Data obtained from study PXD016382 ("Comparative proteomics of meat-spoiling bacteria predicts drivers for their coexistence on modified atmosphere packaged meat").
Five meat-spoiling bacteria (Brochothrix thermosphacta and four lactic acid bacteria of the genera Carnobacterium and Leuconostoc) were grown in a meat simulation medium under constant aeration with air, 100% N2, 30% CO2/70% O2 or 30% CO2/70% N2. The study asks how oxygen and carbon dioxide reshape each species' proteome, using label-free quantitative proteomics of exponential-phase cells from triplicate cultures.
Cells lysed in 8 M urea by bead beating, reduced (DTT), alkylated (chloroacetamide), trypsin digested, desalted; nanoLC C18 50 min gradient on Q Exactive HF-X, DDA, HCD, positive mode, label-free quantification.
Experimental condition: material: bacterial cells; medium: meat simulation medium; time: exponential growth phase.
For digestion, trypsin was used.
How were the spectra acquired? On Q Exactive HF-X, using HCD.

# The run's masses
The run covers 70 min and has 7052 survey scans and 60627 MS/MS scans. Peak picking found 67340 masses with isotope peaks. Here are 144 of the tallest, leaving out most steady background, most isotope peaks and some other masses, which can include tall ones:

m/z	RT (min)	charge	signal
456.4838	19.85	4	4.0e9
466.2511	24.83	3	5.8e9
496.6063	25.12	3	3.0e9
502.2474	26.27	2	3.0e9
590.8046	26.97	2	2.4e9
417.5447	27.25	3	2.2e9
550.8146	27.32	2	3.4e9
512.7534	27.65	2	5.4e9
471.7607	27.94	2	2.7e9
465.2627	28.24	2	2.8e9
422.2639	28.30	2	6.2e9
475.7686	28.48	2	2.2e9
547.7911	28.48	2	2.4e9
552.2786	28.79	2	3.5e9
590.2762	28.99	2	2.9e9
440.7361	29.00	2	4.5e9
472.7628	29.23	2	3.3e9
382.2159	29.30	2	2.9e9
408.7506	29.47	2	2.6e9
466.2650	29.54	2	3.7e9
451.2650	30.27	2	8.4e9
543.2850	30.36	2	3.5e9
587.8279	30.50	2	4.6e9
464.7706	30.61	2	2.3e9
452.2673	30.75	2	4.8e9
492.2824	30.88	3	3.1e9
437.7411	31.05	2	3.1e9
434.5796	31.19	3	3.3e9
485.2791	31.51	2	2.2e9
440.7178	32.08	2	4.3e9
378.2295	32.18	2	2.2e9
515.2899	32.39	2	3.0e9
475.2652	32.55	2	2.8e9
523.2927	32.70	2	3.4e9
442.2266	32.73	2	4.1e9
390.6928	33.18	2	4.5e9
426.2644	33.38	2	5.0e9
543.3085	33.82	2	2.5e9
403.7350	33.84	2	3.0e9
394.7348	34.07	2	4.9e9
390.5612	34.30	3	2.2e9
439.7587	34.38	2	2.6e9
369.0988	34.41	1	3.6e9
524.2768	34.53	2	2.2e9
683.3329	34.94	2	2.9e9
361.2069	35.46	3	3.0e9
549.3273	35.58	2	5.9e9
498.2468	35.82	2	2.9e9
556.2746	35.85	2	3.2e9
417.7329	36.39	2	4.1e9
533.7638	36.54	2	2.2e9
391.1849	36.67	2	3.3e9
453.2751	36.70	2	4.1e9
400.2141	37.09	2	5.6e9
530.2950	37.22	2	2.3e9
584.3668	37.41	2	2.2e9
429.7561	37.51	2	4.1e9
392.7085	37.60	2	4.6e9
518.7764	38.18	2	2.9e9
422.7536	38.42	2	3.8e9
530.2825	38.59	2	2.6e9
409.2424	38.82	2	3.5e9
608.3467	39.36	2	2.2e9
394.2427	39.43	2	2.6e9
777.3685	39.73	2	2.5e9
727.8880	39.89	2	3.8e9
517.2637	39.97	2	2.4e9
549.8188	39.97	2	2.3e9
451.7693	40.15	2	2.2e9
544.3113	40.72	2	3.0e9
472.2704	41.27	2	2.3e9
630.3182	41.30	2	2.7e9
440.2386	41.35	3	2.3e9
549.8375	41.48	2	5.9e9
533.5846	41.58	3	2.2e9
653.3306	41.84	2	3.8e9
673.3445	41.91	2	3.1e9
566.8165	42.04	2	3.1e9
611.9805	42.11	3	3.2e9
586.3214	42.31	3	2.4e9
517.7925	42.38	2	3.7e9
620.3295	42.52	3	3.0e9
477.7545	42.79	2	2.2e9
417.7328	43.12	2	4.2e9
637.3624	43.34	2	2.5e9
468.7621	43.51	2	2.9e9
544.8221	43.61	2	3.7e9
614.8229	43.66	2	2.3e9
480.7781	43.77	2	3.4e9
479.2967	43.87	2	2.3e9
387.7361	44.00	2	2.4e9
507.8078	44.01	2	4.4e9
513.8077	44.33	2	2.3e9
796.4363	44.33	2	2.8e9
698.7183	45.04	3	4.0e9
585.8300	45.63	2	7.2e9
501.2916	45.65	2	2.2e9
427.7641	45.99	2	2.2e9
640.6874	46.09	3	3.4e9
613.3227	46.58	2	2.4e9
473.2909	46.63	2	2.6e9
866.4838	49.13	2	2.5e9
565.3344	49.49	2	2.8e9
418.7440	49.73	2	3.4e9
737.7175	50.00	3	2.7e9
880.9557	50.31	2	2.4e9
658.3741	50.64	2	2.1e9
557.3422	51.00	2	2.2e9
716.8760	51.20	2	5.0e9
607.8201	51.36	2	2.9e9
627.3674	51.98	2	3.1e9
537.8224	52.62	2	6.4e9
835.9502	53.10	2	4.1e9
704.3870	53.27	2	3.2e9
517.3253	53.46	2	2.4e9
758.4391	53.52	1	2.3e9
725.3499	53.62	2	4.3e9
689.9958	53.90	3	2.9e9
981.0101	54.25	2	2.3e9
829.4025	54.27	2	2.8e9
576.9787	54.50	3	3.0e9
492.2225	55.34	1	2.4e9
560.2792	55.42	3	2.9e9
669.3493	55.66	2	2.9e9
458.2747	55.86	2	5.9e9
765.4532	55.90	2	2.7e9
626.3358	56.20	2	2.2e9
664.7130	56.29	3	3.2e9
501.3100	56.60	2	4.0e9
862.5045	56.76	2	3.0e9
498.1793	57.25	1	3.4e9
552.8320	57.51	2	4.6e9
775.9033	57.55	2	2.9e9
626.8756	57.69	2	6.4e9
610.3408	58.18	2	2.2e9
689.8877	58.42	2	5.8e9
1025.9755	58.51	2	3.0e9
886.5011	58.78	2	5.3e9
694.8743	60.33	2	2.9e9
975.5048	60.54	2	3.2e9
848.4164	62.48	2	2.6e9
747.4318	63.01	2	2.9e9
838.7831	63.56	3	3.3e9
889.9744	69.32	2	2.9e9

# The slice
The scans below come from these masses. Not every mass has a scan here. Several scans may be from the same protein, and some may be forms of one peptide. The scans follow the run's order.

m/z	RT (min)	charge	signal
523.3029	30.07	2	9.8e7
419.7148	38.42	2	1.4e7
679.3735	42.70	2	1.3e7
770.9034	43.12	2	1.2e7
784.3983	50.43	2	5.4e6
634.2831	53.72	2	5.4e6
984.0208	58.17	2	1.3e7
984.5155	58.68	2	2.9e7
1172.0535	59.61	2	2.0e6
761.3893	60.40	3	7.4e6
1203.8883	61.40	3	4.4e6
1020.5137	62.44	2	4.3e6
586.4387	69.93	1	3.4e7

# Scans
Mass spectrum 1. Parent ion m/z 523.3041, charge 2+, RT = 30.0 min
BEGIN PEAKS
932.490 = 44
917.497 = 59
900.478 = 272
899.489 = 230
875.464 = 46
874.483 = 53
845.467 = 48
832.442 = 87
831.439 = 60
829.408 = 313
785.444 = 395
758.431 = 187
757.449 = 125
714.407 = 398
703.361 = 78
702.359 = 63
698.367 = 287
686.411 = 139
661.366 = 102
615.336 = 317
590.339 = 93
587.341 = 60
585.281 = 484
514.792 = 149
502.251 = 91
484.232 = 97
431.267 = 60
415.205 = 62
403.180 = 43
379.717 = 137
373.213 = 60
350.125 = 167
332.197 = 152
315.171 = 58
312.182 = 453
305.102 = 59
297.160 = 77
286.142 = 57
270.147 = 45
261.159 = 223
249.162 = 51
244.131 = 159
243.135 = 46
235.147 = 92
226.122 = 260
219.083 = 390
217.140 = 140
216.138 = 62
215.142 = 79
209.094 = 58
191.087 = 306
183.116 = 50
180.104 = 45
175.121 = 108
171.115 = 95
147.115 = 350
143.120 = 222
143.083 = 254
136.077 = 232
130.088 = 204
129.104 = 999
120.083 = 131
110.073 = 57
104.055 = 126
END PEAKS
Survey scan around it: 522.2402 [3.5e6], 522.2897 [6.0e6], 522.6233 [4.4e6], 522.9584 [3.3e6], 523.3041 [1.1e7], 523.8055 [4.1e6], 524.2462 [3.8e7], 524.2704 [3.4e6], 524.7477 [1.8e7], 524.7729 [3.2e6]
ID: MRDVIVANK, 99%
Ions assigned:
147.115,y1
261.159,y2
332.197,y3
431.267,y4
216.138,y4^2
403.180,b3
502.251,b4
615.336,b5
714.407,b6
785.444,b7
899.489,b8
129.104,y1-18
130.088,y1-17
244.131,y2-17
315.171,y3-17
587.341,a5
686.411,a6
757.449,a7
514.792,p-17^2
104.055,Imm-M
Apparently also in the isolation window: SMMITGDHR (2+, m/z 524.25): y1 175.121, b2 219.083, y2 312.182, b3 350.125, y4 484.232, y5 585.281, y6 698.367, y7 829.408

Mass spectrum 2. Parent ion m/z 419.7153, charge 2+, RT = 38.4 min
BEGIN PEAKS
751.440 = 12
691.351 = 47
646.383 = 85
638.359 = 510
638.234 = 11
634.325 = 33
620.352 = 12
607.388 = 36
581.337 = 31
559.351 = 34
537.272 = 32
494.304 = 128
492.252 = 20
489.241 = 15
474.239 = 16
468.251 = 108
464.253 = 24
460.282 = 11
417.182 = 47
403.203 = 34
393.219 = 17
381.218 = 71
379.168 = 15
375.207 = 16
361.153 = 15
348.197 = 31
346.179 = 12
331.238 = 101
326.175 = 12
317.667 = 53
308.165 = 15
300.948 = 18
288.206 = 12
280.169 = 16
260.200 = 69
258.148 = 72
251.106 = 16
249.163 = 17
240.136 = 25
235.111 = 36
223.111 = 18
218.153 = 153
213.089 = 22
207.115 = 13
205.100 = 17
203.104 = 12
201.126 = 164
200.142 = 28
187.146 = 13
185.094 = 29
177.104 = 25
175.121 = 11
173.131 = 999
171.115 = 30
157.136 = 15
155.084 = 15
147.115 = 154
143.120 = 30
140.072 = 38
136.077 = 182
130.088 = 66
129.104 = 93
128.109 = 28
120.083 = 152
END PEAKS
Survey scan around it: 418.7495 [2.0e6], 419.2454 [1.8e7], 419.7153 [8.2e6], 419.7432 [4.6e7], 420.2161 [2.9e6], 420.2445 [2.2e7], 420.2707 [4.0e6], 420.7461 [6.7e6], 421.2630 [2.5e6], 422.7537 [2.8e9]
ID: FGPGFDAK, 99%
Ions assigned:
147.115,y1
218.153,y2
537.272,y5
634.325,y6
317.667,y6^2
691.351,y7
346.179,y7^2
205.100,b2
129.104,y1-18
130.088,y1-17
200.142,y2-18
201.126,y2-17
177.104,a2
417.182,int. PGFD
120.083,Imm-F
Apparently also in the isolation window: SLGLSYAK (2+, m/z 419.74): b3 258.148, y3 381.218, y4 468.251, y5 581.337, y6 638.359, y7 751.440

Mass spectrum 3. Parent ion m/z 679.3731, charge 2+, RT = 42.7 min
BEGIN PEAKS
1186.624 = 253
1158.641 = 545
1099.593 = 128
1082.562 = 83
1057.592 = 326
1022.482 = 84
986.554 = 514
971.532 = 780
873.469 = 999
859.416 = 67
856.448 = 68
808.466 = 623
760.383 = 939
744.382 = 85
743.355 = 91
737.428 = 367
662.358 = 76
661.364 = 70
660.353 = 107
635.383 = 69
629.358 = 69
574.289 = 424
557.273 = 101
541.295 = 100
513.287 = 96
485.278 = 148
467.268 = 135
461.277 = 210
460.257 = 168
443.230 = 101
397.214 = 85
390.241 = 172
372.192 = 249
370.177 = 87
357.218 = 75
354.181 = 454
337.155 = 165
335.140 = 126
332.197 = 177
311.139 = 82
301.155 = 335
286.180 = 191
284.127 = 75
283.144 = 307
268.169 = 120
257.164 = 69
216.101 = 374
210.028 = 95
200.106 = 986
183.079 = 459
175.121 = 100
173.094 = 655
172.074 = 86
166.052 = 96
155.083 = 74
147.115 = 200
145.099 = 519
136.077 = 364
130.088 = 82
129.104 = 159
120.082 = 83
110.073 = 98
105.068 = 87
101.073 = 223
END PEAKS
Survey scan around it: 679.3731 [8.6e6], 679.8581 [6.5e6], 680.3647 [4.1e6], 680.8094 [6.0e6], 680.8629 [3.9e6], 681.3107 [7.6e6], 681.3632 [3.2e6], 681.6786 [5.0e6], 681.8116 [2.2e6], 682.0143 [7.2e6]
ID: AQTAILWNQNAK, 99%
Ions assigned:
147.115,y1
332.197,y3
460.257,y4
760.383,y6
873.469,y7
986.554,y8
1057.592,y9
1158.641,y10
200.106,b2
301.155,b3
372.192,b4
485.278,b5
129.104,y1-18
130.088,y1-17
443.230,y4-17
557.273,y5-17
743.355,y6-17
856.448,y7-17
183.079,b2-17
283.144,b3-18
284.127,b3-17
354.181,b4-18
467.268,b5-18
145.099,int. TA-28
155.083,int. TA-18
173.094,int. TA
268.169,int. TAI-18
286.180,int. TAI
101.073,Imm-Q

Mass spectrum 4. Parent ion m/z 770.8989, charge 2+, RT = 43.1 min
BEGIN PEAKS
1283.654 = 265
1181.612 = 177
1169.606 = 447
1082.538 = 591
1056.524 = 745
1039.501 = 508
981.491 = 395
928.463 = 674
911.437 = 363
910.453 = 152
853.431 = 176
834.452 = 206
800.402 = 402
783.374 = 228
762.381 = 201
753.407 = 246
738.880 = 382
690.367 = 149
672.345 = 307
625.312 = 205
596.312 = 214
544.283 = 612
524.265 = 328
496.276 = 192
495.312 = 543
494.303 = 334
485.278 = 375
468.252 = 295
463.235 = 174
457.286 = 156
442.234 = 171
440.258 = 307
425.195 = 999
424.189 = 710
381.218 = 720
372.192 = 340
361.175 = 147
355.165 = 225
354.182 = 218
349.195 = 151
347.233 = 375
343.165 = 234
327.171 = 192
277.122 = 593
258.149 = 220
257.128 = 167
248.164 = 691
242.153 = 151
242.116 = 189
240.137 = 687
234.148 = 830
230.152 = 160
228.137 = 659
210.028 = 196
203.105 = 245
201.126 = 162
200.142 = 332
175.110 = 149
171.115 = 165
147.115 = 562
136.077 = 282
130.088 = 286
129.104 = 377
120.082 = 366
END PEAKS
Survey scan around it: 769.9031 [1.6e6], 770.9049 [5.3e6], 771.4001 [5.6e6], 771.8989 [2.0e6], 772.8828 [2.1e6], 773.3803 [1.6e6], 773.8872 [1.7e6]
ID: GSLNLQQQQYFSK, 99%
Ions assigned:
147.115,y1
234.148,y2
381.218,y3
544.283,y4
672.345,y5
800.402,y6
928.463,y7
1056.524,y8
1169.606,y9
1283.654,y10
258.149,b3
372.192,b4
485.278,b5
129.104,y1-18
130.088,y1-17
783.374,y6-17
910.453,y7-18
911.437,y7-17
1039.501,y8-17
690.367,y11-17^2
240.137,b3-18
354.182,b4-18
355.165,b4-17
468.252,b5-17
596.312,b6-17
230.152,a3
457.286,a5
762.381,p-17^2
200.142,int. LN-28
201.126,int. SL
228.137,int. LN
242.153,int. LQ
257.128,int. QQ
120.082,Imm-F
136.077,Imm-Y

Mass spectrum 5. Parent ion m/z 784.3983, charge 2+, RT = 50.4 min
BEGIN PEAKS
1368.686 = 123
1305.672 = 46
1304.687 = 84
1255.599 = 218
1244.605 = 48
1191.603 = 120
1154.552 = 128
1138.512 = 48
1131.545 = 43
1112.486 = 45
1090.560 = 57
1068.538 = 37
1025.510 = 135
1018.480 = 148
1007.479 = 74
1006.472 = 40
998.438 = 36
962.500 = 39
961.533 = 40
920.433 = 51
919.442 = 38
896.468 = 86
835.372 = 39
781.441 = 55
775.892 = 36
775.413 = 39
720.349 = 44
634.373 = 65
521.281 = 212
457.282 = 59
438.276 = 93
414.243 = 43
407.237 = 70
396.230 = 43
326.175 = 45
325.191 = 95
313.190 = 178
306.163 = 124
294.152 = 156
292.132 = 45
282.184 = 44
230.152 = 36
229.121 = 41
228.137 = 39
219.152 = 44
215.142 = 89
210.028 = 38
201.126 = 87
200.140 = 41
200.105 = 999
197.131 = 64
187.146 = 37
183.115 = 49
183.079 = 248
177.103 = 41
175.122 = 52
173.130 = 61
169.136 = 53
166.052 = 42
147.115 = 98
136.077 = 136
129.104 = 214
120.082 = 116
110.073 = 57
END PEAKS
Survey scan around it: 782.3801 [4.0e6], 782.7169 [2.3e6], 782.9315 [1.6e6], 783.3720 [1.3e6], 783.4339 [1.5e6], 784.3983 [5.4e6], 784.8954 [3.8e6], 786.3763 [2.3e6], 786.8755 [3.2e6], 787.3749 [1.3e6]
ID: AQLTEEDFINIM[+15.9949]K, 99%
Ions assigned:
147.115,y1
294.152,y2
407.237,y3
521.281,y4
634.373,y5
781.441,y6
896.468,y7
1025.510,y8
1154.552,y9
1255.599,y10
1368.686,y11
200.105,b2
313.190,b3
414.243,b4
129.104,y1-18
230.152,y2-64
457.282,y4-64
1090.560,y9-64
1191.603,y10-64
1304.687,y11-64
183.079,b2-17
396.230,b4-18
187.146,int. LT-28
197.131,int. LT-18
200.140,int. IN-28
215.142,int. LT
228.137,int. IN
120.082,Imm-F

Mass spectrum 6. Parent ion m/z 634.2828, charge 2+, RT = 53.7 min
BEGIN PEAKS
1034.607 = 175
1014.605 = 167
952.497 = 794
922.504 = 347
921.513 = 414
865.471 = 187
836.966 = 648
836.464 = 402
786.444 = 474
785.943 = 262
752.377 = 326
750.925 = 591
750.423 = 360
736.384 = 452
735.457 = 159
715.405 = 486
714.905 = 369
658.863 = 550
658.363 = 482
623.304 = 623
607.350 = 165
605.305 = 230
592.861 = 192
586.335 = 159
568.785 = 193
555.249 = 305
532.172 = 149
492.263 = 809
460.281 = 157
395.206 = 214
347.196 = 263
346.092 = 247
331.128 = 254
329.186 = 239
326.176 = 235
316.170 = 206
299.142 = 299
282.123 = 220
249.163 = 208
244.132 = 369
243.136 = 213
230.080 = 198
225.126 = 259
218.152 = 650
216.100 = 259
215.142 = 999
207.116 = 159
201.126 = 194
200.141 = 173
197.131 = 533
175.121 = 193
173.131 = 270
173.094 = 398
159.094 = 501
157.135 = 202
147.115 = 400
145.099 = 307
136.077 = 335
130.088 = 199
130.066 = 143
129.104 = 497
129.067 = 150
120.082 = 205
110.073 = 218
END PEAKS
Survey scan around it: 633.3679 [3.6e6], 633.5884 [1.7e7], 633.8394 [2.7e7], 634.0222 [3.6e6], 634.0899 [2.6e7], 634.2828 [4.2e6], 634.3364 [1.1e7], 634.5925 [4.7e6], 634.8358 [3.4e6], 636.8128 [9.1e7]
ID: N[+0.9840]DDWLMPGYR, 95%
Ions assigned:
175.121,y1
395.206,y3
492.263,y4
623.304,y5
736.384,y6
346.092,b3
532.172,b4
136.077,Imm-Y
159.094,Imm-W

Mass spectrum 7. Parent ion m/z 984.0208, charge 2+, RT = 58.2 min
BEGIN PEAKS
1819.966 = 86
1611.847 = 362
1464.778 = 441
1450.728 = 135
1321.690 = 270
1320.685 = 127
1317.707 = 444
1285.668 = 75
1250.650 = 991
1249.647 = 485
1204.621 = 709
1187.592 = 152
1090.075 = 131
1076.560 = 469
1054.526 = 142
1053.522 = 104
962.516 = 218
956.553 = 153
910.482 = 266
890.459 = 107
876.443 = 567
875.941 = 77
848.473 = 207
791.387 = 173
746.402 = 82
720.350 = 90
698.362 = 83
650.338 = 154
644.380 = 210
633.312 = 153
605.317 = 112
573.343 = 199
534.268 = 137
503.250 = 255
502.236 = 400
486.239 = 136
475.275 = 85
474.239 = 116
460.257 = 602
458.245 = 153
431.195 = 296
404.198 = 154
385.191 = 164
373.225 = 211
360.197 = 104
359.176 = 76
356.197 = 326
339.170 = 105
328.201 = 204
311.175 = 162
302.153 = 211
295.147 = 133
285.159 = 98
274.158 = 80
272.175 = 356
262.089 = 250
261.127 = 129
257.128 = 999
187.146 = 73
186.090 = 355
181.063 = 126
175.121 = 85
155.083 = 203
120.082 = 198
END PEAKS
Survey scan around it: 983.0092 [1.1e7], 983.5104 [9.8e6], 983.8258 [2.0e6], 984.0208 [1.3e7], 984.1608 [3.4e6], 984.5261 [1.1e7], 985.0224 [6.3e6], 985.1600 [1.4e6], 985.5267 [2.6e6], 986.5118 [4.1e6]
ID: ANAVFFIQNNGFAISTPR, 98%
Ions assigned:
175.121,y1
272.175,y2
373.225,y3
460.257,y4
573.343,y5
644.380,y6
848.473,y8
962.516,y9
1076.560,y10
1204.621,y11
1317.707,y12
1464.778,y13
1611.847,y14
186.090,b2
257.128,b3
356.197,b4
650.338,b6
1187.592,y11-17
339.170,b4-17
486.239,b5-17
633.312,b6-17
746.402,b7-17
328.201,a4
285.159,int. NAV
295.147,int. FF
120.082,Imm-F

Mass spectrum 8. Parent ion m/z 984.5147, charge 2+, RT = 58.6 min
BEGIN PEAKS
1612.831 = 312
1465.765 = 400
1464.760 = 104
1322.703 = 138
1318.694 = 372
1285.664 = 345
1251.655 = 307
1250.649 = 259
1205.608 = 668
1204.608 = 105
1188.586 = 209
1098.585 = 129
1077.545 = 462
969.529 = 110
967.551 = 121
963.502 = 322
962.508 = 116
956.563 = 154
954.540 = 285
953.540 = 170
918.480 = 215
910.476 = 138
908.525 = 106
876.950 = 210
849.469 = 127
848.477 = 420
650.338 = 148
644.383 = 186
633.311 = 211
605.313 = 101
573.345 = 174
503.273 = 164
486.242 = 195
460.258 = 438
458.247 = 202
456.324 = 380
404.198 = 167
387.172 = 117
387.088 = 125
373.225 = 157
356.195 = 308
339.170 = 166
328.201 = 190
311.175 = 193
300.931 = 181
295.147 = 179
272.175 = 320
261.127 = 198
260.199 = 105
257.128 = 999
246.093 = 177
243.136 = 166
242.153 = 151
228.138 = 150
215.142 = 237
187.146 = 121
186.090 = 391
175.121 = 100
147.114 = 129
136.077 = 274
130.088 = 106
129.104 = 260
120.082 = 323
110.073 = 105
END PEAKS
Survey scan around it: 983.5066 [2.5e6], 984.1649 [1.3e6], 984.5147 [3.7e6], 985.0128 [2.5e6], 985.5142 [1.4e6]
Compared with scan 7, the neutral mass is about 0.99 Da heavier. Shared peaks include that scan's b6, y1, y2, y3, y4, y5, y6 and y8. Shifted by that mass: scan 7's y9 to 963.502, y10 to 1077.545, y11 to 1205.608, y12 to 1318.694, y13 to 1465.765.
ID: ANAVFFIQNN[+0.9840]GFAISTPR, 95%
Ions assigned:
175.121,y1
272.175,y2
373.225,y3
460.258,y4
573.345,y5
644.383,y6
848.477,y8
963.502,y9
1077.545,y10
1205.608,y11
1318.694,y12
1465.765,y13
1612.831,y14
186.090,b2
257.128,b3
356.195,b4
503.273,b5
650.338,b6
1188.586,y11-17
339.170,b4-17
486.242,b5-17
633.311,b6-17
328.201,a4
242.153,int. IQ
295.147,int. FF
120.082,Imm-F

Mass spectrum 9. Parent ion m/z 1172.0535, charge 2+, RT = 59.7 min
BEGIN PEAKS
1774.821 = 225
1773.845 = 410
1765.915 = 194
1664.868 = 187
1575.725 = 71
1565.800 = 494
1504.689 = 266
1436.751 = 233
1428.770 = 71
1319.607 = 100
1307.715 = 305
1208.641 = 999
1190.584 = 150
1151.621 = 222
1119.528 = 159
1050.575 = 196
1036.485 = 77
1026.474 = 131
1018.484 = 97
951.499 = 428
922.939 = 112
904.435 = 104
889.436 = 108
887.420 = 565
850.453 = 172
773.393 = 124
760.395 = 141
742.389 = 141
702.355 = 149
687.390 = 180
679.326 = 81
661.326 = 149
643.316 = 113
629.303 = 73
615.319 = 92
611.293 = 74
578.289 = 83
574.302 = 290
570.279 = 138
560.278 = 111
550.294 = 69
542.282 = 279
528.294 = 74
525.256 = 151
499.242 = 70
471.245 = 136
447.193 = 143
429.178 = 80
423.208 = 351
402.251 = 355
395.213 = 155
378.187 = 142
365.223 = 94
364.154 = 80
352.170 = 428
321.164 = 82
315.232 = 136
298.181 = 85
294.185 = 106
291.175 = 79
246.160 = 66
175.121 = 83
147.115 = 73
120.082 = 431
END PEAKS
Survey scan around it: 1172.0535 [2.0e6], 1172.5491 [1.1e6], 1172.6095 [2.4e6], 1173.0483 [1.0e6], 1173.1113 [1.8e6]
ID: FGFFAPTAGQEASQMASSYAFK, 99%
Ions assigned:
147.115,y1
294.185,y2
365.223,y3
528.294,y4
615.319,y5
702.355,y6
773.393,y7
904.435,y8
1119.528,y10
1319.607,y12
1504.689,y14
1575.725,y15
1773.845,y17
887.420,y17^2
922.939,y18^2
352.170,b3
499.242,b4
570.279,b5
471.245,a4
542.282,a5
423.208,int. GFFA
120.082,Imm-F
Apparently also in the isolation window: FDTTLTVEEVGTVTYLGDGVAR (2+, m/z 1172.11): y1 175.121, y2 246.160, b3 364.154, y4 402.251, y6 574.302, b5 578.289, y7 687.390, y8 850.453, y9 951.499, y10 1050.575, y11 1151.621, y12 1208.641, y13 1307.715, y14 1436.751, y15 1565.800, y16 1664.868, y17 1765.915

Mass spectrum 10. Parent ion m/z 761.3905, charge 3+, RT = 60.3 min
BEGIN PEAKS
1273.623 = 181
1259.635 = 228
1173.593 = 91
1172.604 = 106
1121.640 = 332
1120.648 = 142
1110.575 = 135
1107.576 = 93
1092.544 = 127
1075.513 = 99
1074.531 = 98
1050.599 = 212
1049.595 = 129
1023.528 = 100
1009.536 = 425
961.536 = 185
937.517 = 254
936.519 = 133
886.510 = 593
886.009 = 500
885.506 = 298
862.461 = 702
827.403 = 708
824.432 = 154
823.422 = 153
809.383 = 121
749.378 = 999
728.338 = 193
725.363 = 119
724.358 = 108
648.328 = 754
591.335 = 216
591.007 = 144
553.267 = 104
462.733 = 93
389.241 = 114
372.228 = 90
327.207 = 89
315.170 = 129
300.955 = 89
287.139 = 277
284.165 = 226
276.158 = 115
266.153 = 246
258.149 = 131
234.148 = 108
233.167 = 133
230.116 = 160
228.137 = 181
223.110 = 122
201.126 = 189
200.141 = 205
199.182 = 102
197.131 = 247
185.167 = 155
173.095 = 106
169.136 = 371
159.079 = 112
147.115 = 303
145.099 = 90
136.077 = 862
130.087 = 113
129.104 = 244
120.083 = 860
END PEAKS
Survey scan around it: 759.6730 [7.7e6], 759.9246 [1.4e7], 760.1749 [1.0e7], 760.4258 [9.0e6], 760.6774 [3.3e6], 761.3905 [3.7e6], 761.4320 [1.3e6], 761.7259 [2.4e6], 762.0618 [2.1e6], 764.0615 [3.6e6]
ID: DKYSSFVPVSYFLTGSDIEK, 99%
Ions assigned:
147.115,y1
276.158,y2
389.241,y3
648.328,y6
749.378,y7
862.461,y8
1009.536,y9
1172.604,y10
1259.635,y11
728.338,b6
827.403,b7
462.733,b8^2
1023.528,b9
1110.575,b10
1273.623,b11
129.104,y1-18
130.087,y1-17
258.149,y2-18
809.383,b7-18
1092.544,b10-18
159.079,int. TG
169.136,int. VP-28
197.131,int. VP
266.153,int. PVS-18
284.165,int. PVS
120.083,Imm-F
136.077,Imm-Y
Apparently also in the isolation window: TANIALLVYEDGIK (2+, m/z 760.43): b2 173.095, b3 287.139, y6 724.358, y8 936.519, y9 1049.595

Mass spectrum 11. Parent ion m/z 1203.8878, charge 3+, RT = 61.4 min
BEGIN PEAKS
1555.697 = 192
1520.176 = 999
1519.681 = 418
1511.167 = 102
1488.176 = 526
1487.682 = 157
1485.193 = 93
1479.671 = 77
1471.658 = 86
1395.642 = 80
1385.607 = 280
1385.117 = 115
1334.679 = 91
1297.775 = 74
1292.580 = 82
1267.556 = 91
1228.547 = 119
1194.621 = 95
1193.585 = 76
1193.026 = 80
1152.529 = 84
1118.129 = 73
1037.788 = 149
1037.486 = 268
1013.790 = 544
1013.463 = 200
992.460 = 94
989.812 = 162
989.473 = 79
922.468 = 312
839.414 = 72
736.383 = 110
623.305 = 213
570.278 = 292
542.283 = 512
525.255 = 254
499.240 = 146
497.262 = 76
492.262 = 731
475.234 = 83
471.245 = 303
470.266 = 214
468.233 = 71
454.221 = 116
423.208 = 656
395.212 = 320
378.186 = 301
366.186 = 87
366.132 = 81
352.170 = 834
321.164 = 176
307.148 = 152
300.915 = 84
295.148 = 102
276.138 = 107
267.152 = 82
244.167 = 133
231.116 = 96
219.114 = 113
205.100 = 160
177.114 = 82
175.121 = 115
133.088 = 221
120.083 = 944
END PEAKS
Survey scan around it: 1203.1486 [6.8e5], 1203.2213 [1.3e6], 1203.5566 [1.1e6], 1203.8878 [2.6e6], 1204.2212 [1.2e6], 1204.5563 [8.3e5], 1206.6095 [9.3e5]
ID: FGFFAPTAGQEASQM[+15.9949]ASSYAFKN[+0.9840]DDWLMPGYR as its M+2 isotope, 90%
Ions assigned:
175.121,y1
395.212,y3
492.262,y4
623.305,y5
736.383,y6
922.468,y7
1037.486,y8
1152.529,y9
1267.556,y10
1395.642,y11
1292.580,y22^2
1385.117,y24^2
1519.681,y27^2
205.100,b2
352.170,b3
499.240,b4
570.278,b5
839.414,b8
1228.547,b23^2
321.164,y2-17
378.186,y3-17
475.234,y4-17
1487.682,y27-64^2
1511.167,y27-17^2
471.245,a4
542.283,a5
366.186,int. FFA
423.208,int. GFFA
120.083,Imm-F
1385.607,y24^2 isotope
1488.176,y27-64^2 isotope
1520.176,y27^2 isotope

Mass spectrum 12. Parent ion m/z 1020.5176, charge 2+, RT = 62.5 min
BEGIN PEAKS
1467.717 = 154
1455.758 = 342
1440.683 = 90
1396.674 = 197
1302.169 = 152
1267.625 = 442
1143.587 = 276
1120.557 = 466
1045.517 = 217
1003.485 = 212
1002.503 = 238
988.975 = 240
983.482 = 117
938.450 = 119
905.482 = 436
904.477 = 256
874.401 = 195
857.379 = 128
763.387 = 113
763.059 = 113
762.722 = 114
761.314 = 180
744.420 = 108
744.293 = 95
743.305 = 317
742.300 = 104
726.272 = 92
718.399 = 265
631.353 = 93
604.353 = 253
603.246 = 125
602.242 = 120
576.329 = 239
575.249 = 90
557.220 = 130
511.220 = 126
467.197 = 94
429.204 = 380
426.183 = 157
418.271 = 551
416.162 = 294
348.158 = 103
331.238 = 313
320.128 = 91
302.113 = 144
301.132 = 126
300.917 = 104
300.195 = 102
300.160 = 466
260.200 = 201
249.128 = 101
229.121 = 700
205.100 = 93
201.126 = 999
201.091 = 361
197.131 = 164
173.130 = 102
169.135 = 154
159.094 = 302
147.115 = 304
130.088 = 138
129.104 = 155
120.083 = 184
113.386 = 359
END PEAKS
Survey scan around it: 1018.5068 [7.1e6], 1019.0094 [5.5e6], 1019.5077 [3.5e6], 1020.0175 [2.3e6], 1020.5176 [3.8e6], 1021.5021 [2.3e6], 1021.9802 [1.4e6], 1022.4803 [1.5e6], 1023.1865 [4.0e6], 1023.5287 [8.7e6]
ID: YSSFVPVSYFLTGSDIEK as its M+1 isotope, 40%
Ions assigned:
147.115,y1
1455.758,y13
129.104,y1-18
130.088,y1-17
320.128,b3-18
467.197,b4-18
120.083,Imm-F

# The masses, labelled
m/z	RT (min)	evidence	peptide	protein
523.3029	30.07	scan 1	MRDVIVANK	2-oxoisovalerate dehydrogenase subunit alpha (A0AB35G166)
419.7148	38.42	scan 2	FGPGFDAK	Acyltransferase (A0AB35G1L5)
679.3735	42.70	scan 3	AQTAILWNQNAK	Acyltransferase (A0AB35G1L5)
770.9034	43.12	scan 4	GSLNLQQQQYFSK	Acyltransferase (A0AB35G1L5)
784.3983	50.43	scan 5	AQLTEEDFINIM[+15.9949]K	2-oxoisovalerate dehydrogenase subunit alpha (A0AB35G166)
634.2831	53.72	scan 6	N[+0.9840]DDWLMPGYR	2-oxoisovalerate dehydrogenase subunit alpha (A0AB35G166)
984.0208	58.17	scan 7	ANAVFFIQNNGFAISTPR	2-oxoisovalerate dehydrogenase subunit alpha (A0AB35G166)
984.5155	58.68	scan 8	ANAVFFIQNN[+0.9840]GFAISTPR	2-oxoisovalerate dehydrogenase subunit alpha (A0AB35G166)
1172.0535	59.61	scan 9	FGFFAPTAGQEASQMASSYAFK	2-oxoisovalerate dehydrogenase subunit alpha (A0AB35G166)
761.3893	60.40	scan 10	DKYSSFVPVSYFLTGSDIEK	Acyltransferase (A0AB35G1L5)
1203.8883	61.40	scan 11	FGFFAPTAGQEASQM[+15.9949]ASSYAFKN[+0.9840]DDWLMPGYR as its M+2 isotope	2-oxoisovalerate dehydrogenase subunit alpha (A0AB35G166)
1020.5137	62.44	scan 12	YSSFVPVSYFLTGSDIEK as its M+1 isotope (only a guess)	Acyltransferase (A0AB35G1L5), if the peptide is right
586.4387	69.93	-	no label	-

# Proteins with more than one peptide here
- Scans 1, 5, 6, 7, 8, 9 and 11: 6 peptides of 2-oxoisovalerate dehydrogenase subunit alpha (KII88_07220, A0AB35G166). These scans cover residues 1-9, 46-58, 79-110 and 204-221 of its 378 residues.
- Scans 2, 3, 4 and 10: 4 peptides of Acyltransferase (KII88_09665, A0AB35G1L5). These scans cover residues 744-756, 776-783, 813-824 and 833-852 of its 970 residues. Scan 12 may belong here too.